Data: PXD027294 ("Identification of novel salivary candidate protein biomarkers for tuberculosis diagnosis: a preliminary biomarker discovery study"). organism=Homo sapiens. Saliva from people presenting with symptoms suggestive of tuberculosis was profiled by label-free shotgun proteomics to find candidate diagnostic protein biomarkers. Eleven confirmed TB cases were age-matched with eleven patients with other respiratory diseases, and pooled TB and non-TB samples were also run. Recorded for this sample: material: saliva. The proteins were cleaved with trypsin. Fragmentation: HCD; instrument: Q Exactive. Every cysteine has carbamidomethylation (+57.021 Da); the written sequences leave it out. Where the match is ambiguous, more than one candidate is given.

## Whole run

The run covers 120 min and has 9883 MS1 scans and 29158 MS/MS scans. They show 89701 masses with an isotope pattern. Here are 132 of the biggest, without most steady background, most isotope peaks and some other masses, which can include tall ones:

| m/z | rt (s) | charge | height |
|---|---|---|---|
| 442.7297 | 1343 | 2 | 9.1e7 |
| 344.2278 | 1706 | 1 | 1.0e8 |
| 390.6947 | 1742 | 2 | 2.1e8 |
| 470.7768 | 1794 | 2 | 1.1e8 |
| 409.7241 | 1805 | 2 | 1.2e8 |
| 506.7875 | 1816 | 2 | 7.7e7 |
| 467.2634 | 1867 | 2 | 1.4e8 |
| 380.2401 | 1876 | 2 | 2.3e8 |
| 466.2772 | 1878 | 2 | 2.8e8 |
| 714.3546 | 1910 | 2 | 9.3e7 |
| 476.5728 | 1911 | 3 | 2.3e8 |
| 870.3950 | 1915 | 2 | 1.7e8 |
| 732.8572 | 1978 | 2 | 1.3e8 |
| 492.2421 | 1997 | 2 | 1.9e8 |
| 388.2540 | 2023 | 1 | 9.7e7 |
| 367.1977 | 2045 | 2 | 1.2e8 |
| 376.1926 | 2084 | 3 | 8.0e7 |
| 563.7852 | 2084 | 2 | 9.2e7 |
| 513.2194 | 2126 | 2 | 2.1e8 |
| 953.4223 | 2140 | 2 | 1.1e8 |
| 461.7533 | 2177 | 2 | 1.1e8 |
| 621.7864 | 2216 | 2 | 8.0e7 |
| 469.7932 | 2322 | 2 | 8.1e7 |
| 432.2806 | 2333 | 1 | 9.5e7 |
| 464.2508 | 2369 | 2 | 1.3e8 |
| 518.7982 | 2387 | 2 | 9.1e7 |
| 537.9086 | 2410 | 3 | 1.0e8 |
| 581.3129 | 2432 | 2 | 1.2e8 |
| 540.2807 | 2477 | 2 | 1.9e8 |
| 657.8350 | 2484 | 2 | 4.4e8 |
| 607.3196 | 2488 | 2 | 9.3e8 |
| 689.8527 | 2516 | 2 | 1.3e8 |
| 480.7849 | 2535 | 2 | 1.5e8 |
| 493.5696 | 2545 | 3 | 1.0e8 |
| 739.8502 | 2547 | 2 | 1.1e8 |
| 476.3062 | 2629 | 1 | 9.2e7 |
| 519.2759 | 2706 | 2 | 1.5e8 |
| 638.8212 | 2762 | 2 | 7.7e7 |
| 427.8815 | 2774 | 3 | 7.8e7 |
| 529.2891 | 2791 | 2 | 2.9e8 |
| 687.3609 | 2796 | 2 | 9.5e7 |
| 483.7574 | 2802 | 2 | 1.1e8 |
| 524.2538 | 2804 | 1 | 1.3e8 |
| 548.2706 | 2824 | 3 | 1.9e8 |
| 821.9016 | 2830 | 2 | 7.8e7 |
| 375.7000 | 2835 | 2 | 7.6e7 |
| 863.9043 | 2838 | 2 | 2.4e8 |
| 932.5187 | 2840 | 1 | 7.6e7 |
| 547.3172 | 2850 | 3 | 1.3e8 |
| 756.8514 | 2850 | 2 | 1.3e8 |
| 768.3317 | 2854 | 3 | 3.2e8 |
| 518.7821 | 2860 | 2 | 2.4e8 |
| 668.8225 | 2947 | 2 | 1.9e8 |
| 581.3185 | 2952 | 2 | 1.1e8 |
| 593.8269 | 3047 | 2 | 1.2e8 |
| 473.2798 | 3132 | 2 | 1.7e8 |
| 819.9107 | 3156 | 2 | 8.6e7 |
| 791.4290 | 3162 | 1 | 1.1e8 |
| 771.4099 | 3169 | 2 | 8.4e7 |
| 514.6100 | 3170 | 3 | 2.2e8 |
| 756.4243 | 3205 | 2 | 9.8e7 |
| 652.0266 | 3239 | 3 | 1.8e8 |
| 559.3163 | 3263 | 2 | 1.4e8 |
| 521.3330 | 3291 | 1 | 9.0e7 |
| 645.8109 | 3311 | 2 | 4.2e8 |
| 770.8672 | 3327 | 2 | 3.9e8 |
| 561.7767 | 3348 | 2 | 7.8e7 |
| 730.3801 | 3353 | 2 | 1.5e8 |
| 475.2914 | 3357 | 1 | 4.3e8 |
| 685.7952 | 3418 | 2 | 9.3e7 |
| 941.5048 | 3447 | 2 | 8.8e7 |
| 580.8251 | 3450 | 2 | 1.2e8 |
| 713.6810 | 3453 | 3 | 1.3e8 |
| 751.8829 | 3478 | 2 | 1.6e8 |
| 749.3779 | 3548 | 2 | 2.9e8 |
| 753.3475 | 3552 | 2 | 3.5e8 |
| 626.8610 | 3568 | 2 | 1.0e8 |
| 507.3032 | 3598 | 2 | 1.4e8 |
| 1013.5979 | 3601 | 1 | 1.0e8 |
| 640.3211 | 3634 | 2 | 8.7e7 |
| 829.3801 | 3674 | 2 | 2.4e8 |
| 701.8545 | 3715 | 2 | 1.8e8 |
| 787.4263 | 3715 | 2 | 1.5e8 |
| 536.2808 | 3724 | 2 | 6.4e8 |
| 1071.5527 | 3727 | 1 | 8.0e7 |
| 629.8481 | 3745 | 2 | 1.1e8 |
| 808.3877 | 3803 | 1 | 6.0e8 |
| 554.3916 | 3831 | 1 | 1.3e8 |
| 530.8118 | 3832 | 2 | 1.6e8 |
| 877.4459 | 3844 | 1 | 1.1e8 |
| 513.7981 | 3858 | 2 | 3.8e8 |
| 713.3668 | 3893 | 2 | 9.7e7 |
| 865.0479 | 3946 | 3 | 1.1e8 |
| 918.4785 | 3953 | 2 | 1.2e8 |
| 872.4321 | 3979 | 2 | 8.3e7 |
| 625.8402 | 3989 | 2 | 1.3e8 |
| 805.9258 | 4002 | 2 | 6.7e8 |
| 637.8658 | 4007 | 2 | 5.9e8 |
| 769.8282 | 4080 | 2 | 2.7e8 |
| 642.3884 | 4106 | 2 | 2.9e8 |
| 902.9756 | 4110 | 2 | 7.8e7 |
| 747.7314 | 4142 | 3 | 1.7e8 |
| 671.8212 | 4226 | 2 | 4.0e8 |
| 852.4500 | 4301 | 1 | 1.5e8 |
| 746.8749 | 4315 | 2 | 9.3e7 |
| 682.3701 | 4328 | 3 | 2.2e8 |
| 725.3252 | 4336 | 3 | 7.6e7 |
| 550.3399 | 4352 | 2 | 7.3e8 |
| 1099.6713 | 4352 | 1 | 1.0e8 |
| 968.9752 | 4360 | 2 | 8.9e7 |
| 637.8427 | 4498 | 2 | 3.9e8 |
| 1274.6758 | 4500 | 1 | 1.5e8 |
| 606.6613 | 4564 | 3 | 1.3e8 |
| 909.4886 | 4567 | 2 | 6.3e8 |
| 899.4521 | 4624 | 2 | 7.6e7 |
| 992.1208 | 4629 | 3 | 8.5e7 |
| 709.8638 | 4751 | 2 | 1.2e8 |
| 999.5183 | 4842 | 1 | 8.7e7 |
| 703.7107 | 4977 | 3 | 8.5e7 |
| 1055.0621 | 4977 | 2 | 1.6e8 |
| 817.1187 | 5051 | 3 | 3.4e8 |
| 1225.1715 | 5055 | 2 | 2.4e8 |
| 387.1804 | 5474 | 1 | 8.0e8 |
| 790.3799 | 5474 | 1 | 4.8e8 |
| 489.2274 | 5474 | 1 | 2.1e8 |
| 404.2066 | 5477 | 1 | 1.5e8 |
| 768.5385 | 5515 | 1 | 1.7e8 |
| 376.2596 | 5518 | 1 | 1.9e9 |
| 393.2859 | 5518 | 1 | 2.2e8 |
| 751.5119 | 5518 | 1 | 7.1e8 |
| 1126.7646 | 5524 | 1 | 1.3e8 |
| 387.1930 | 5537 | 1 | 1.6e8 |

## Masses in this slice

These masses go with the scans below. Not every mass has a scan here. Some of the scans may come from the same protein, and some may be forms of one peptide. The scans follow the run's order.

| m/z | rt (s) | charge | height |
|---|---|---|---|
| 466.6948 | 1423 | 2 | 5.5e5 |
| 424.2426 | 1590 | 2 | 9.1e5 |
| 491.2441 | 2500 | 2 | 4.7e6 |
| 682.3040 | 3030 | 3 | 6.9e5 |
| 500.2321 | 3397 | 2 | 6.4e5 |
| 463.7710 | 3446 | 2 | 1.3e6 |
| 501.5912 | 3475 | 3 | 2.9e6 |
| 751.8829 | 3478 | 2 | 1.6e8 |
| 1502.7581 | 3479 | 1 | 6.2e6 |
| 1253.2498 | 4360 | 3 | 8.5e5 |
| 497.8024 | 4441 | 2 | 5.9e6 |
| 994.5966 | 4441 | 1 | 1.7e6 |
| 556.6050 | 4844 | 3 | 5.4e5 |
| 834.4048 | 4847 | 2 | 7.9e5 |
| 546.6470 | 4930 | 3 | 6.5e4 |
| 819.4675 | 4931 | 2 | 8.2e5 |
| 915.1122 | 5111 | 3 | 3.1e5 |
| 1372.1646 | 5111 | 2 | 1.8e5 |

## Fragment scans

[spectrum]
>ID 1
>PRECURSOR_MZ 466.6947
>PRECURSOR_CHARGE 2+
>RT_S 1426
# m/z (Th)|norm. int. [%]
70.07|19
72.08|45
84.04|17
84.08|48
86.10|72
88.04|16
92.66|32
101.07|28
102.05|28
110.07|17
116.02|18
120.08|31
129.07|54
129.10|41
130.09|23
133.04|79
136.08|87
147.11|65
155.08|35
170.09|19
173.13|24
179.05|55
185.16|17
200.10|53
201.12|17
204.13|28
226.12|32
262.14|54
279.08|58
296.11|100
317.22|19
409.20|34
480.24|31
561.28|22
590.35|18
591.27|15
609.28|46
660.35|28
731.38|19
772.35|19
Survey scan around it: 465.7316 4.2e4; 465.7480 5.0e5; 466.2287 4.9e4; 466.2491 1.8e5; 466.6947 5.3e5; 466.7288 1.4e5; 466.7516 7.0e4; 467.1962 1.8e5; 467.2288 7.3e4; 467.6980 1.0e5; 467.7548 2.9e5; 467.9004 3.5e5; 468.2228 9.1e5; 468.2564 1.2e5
Peptide call: CYEAFDK
Reliability: almost certain, 99%
Protein: Uridylate-specific endoribonuclease (ENDOU, P21128)
Fragment matches:
- immonium E-H2O, 84.04
- immonium K-NH3, 84.08
- immonium D, 88.04
- immonium E, 102.05
- immonium F, 120.08
- y1-H2O, 129.10
- y1-NH3, 130.09
- a1, 133.04
- immonium Y, 136.08
- y1, 147.11
- y2, 262.14
- a2, 296.11
- y3, 409.20
- y4, 480.24
- y5-H2O, 591.27
- y5, 609.28
- y6, 772.35

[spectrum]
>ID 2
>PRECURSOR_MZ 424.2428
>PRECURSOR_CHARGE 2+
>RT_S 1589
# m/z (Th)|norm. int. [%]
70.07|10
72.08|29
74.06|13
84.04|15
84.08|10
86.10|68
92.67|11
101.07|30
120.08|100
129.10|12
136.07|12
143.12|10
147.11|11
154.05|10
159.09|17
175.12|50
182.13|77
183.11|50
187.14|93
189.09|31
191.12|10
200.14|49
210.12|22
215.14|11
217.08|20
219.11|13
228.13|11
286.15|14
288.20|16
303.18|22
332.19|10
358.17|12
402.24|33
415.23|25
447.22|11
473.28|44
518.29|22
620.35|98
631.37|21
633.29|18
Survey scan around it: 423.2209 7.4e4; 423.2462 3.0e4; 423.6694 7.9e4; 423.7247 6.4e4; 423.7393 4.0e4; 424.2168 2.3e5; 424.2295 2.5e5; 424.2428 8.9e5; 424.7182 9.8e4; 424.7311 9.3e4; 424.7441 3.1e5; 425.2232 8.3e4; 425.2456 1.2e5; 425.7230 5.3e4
Peptide call: QVFAVQR
Reliability: almost certain, 99%
Protein: Neutrophil elastase (ELANE, P08246)
Fragment matches:
- immonium V, 72.08
- immonium Q-NH3, 84.04
- a1, 101.07
- immonium F, 120.08
- y1, 175.12
- int. FA-CO, 191.12
- a2, 200.14
- b2-H2O, 210.12
- int. FA, 219.11
- b2, 228.13
- y2-NH3, 286.15
- y2, 303.18
- b3-NH3, 358.17
- y3, 402.24
- p-H2O^2, 415.23
- y4, 473.28
- y5, 620.35

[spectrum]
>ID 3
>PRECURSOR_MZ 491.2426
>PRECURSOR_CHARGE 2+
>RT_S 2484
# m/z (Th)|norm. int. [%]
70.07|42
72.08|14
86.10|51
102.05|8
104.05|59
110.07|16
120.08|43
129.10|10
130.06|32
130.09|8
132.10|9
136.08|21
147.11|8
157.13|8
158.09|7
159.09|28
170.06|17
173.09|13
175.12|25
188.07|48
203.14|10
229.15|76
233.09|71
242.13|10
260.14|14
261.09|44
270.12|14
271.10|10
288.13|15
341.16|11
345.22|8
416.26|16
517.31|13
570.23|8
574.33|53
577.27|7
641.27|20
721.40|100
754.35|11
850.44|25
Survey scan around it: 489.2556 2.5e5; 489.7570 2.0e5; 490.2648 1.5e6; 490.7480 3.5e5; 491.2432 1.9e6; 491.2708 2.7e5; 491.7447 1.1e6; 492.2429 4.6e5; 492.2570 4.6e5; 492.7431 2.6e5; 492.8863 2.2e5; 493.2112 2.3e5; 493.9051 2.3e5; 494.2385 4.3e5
Peptide call: MEFGTAGLR
Reliability: almost certain, 99%
Protein: Phosphopentomutase (PGM2, Q96G03)
Fragment matches:
- immonium L/I, 86.10
- immonium E, 102.05
- immonium M, 104.05
- immonium F, 120.08
- y1-NH3, 158.09
- int. TA, 173.09
- y1, 175.12
- a2, 233.09
- b2, 261.09
- y3, 345.22
- y4, 416.26
- y5, 517.31
- y6, 574.33
- y7, 721.40
- y8, 850.44

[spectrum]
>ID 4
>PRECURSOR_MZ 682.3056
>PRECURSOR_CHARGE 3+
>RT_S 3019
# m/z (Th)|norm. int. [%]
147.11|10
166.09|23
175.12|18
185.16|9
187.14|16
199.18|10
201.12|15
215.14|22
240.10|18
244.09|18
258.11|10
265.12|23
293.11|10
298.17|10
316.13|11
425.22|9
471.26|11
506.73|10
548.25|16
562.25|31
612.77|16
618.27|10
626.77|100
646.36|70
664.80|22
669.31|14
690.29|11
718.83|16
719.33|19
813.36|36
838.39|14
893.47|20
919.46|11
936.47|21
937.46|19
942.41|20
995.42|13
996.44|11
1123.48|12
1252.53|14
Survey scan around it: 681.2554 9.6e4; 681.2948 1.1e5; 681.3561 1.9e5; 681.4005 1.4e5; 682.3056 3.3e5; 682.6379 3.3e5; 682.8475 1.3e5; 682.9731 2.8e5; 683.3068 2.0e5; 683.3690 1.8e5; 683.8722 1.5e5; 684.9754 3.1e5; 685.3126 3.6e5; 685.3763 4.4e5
Peptide call: ATGHGEHFSAQELAEQDAF
Reliability: highly likely, 90%
Protein: Uridylate-specific endoribonuclease (ENDOU, P21128)
Fragment matches:
- y1, 166.09
- b11^2, 562.25
- b12^2, 626.77
- b7, 690.29
- b14^2, 718.83
- b14^2 13C, 719.33
- b10, 995.42
- b11, 1123.48
- b12, 1252.53

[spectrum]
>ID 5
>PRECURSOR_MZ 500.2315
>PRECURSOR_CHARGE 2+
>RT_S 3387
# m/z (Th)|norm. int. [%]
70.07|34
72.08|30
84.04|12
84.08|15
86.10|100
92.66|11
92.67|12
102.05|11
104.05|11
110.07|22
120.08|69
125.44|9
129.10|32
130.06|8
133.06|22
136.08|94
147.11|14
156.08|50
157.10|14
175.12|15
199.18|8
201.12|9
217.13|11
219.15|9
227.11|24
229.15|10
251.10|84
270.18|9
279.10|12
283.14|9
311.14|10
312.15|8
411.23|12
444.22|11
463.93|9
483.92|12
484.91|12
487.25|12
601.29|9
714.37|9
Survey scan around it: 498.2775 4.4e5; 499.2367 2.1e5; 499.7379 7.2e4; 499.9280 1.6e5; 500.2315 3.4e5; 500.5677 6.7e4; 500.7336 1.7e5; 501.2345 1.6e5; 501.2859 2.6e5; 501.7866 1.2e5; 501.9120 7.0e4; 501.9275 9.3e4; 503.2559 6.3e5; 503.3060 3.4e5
Peptide call: DYYFALAH
Reliability: about even, 50%
Protein: Glycogen phosphorylase, liver form (PYGL, P06737) (or a close relative), if the peptide is right
Fragment matches:
- immonium L/I, 86.10
- immonium H, 110.07
- immonium F, 120.08
- immonium Y, 136.08
- y1, 156.08
- y2, 227.11
- a2, 251.10
- b2, 279.10
- int. YF-CO, 283.14
- int. YF, 311.14
- y4, 411.23

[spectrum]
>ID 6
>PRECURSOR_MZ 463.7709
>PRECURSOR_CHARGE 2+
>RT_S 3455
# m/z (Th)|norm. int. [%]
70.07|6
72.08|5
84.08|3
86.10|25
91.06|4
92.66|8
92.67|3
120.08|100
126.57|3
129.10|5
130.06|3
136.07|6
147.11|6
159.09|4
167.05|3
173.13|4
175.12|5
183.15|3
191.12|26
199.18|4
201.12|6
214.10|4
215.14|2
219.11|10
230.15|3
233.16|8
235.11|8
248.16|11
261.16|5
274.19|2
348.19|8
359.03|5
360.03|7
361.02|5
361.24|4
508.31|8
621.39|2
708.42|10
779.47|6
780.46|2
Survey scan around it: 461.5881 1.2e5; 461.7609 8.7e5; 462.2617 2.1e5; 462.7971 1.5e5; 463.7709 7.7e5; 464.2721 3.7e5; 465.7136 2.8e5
Peptide call: FASIFLTK
Reliability: almost certain, 99%
Protein: Immunoglobulin heavy constant mu (IGHM, P01871) (or a close relative)
Fragment matches:
- immonium K-NH3, 84.08
- immonium L/I, 86.10
- immonium F, 120.08
- y1-H2O, 129.10
- y1, 147.11
- int. SI-CO, 173.13
- a2, 191.12
- int. SI, 201.12
- int. LT, 215.14
- b2, 219.11
- y2-H2O, 230.15
- int. IF-CO, 233.16
- y2, 248.16
- int. IF, 261.16
- int. SIF, 348.19
- y3, 361.24
- y4, 508.31
- y5, 621.39
- y6, 708.42
- y7, 779.47

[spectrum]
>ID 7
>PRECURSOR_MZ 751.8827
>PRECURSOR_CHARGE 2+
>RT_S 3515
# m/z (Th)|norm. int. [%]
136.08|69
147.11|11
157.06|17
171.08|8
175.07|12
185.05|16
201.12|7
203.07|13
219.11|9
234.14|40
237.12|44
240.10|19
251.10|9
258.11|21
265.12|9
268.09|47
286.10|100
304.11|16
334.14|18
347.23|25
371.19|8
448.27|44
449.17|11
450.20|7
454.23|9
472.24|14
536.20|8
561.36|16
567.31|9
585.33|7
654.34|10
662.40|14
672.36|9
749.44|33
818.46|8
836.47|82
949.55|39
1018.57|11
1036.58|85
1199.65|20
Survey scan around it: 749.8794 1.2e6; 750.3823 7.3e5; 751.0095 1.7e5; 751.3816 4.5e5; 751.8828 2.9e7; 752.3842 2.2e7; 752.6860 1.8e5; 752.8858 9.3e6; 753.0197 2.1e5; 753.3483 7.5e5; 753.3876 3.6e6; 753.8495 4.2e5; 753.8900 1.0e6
Peptide call: DSTYSLSSTLTLSK
Reliability: almost certain, 99%
Protein: Immunoglobulin kappa light chain (P0DOX7) (or a close relative)
Fragment matches:
- immonium Y, 136.08
- y1, 147.11
- a2, 175.07
- b2-H2O, 185.05
- int. SL, 201.12
- b2, 203.07
- y2, 234.14
- int. TY-CO, 237.12
- int. YS, 251.10
- int. TY, 265.12
- b3-H2O, 286.10
- b3, 304.11
- y3, 347.23
- y4, 448.27
- b4-H2O, 449.17
- b5-H2O, 536.20
- y5, 561.36
- y6, 662.40
- y7, 749.44
- y8-H2O, 818.46
- y8, 836.47
- y9, 949.55
- y10-H2O, 1018.57
- y10, 1036.58
- y11, 1199.65

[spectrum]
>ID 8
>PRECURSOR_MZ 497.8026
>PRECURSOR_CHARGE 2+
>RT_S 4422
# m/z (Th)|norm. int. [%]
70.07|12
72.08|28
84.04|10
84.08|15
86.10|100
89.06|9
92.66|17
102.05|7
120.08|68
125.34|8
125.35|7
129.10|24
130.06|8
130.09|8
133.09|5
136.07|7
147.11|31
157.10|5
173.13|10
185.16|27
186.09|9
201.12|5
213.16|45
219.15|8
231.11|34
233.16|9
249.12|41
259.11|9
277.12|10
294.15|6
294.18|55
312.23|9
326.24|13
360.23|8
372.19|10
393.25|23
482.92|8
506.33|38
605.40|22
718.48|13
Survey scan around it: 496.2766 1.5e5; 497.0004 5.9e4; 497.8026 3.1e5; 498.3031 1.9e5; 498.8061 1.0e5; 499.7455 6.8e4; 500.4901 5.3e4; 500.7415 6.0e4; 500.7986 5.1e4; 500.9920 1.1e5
Peptide call: EFLVLVFK
Reliability: almost certain, 99%
Protein: Cornulin (CRNN, Q9UBG3)
Fragment matches:
- immonium V, 72.08
- immonium E-H2O, 84.04
- immonium K-NH3, 84.08
- immonium L/I, 86.10
- a1, 102.05
- immonium F, 120.08
- y1-H2O, 129.10
- y1-NH3, 130.09
- y1, 147.11
- int. LV-CO, 185.16
- int. LV, 213.16
- a2, 249.12
- b2-H2O, 259.11
- b2, 277.12
- y2, 294.18
- int. VLV, 312.23
- int. LVL, 326.24
- int. FLV, 360.23
- b3-H2O, 372.19
- y3, 393.25
- y4, 506.33
- y5, 605.40
- y6, 718.48

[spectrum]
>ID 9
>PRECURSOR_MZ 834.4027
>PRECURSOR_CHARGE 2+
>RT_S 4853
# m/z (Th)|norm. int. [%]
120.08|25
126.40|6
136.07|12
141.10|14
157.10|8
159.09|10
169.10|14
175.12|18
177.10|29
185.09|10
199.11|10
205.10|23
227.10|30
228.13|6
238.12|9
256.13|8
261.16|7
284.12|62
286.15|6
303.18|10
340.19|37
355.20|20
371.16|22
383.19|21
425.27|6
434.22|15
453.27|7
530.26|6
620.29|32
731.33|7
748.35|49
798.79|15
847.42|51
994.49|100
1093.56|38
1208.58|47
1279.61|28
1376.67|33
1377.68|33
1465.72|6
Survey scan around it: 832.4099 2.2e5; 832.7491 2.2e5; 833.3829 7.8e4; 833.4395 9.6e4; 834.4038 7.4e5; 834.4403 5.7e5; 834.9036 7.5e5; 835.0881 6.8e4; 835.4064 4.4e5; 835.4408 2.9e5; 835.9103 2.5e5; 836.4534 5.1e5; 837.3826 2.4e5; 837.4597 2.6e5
Peptide call: GFSPADVFVQWMQR
Reliability: almost certain, 99%
Protein: Immunoglobulin heavy constant mu (IGHM, P01871) (or a close relative)
Fragment matches:
- immonium F, 120.08
- int. PA-CO, 141.10
- int. SP-CO, 157.10
- immonium W, 159.09
- int. PA, 169.10
- y1, 175.12
- a2, 177.10
- int. SP, 185.09
- b2, 205.10
- int. VQ, 228.13
- int. SPA-H2O, 238.12
- int. SPA, 256.13
- int. PAD, 284.12
- y2-NH3, 286.15
- y2, 303.18
- int. SPAD, 371.16
- int. PADV, 383.19
- y3, 434.22
- int. PADVF, 530.26
- y4, 620.29
- y5-NH3, 731.33
- y5, 748.35
- y6, 847.42
- y7, 994.49
- y8, 1093.56
- y9, 1208.58
- y10, 1279.61
- y11, 1376.67
- y11 13C, 1377.68

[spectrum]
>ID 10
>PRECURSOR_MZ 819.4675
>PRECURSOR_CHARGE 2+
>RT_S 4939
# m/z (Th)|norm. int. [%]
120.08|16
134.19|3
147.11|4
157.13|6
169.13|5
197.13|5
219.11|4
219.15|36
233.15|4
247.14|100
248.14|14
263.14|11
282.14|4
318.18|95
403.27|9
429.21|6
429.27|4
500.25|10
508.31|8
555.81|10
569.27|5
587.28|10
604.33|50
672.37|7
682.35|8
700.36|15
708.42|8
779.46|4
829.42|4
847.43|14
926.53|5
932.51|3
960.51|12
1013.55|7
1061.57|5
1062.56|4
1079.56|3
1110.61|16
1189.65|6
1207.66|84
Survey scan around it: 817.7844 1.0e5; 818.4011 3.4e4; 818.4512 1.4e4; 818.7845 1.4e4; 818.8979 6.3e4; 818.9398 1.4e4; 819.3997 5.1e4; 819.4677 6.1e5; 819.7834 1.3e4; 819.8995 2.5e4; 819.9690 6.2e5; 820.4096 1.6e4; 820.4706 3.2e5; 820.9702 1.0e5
Against scan 6, this peptide measures about 711.39 Da heavier. Shared peaks include scan 6's y1, y4, y6 and y7.
Peptide call: VFAIPPSFASIFLTK
Reliability: almost certain, 99%
Protein: Immunoglobulin heavy constant mu (IGHM, P01871) (or a close relative)
Fragment matches:
- immonium F, 120.08
- y1, 147.11
- int. FA, 219.11
- a2, 219.15
- b2, 247.14
- int. PPS, 282.14
- b3, 318.18
- int. PPSF, 429.21
- int. PPSFA, 500.25
- y4, 508.31
- y10^2, 555.81
- int. PPSFAS, 587.28
- y11^2, 604.33
- y6, 708.42
- y7, 779.46
- y8, 926.53
- y9, 1013.55
- y10, 1110.61
- y11-H2O, 1189.65
- y11, 1207.66

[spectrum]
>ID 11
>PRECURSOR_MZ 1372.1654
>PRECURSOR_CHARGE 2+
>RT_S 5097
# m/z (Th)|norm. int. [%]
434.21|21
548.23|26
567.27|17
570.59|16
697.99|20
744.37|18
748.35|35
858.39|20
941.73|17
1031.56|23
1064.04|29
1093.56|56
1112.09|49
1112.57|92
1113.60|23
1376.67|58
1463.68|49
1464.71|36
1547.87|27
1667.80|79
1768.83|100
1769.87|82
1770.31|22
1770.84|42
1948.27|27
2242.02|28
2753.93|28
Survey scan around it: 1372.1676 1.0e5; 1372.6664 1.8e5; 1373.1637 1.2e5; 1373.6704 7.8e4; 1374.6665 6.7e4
Relative to scan 9, the neutral mass is about 1075.53 Da heavier. The peaks in common include scan 9's y3, y5, y8 and y11.
Peptide call: ESATITCLVTGFSPADVFVQWMQR
Reliability: highly likely, 90%
Protein: Immunoglobulin heavy constant mu (IGHM, P01871) (or a close relative)
Fragment matches:
- y3, 434.21
- y5, 748.35
- b8-H2O, 858.39
- y8, 1093.56
- y11, 1376.67
- y12, 1463.68
- b14, 1464.71
- y14, 1667.80
- y15, 1768.83

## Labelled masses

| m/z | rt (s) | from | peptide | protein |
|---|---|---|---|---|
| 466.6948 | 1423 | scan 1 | CYEAFDK | ENDOU |
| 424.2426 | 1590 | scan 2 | QVFAVQR | ELANE |
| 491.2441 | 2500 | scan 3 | MEFGTAGLR | PGM2 |
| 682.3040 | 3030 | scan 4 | ATGHGEHFSAQELAEQDAF | ENDOU |
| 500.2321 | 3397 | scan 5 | DYYFALAH (only a guess) | PYGL (or a close relative), if the peptide is right |
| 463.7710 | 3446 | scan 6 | FASIFLTK | IGHM (or a close relative) |
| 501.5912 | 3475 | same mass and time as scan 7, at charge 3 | DSTYSLSSTLTLSK | Immunoglobulin kappa light chain (P0DOX7) (or a close relative) |
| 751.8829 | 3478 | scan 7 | DSTYSLSSTLTLSK | Immunoglobulin kappa light chain (P0DOX7) (or a close relative) |
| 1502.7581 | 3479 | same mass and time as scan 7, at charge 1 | DSTYSLSSTLTLSK | Immunoglobulin kappa light chain (P0DOX7) (or a close relative) |
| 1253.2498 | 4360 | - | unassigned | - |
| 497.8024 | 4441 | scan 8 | EFLVLVFK | CRNN |
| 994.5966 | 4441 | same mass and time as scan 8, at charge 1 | EFLVLVFK | CRNN |
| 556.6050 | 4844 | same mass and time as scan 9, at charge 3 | GFSPADVFVQWMQR | IGHM (or a close relative) |
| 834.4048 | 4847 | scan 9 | GFSPADVFVQWMQR | IGHM (or a close relative) |
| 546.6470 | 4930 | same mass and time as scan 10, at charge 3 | VFAIPPSFASIFLTK | IGHM (or a close relative) |
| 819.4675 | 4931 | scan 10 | VFAIPPSFASIFLTK | IGHM (or a close relative) |
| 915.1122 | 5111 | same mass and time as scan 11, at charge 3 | ESATITCLVTGFSPADVFVQWMQR | IGHM (or a close relative) |
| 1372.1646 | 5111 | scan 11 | ESATITCLVTGFSPADVFVQWMQR | IGHM (or a close relative) |

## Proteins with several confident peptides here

- Scans 1 and 4: 2 peptides of Uridylate-specific endoribonuclease (ENDOU, P21128). These scans cover residues 94-100 and 212-230 of its 410 residues.
- Scans 6, 9, 10 and 11: 4 peptides of Immunoglobulin heavy constant mu (IGHM, P01871). These scans cover residues 224-238 and 345-368 of its 474 residues. Each could also come from a close relative.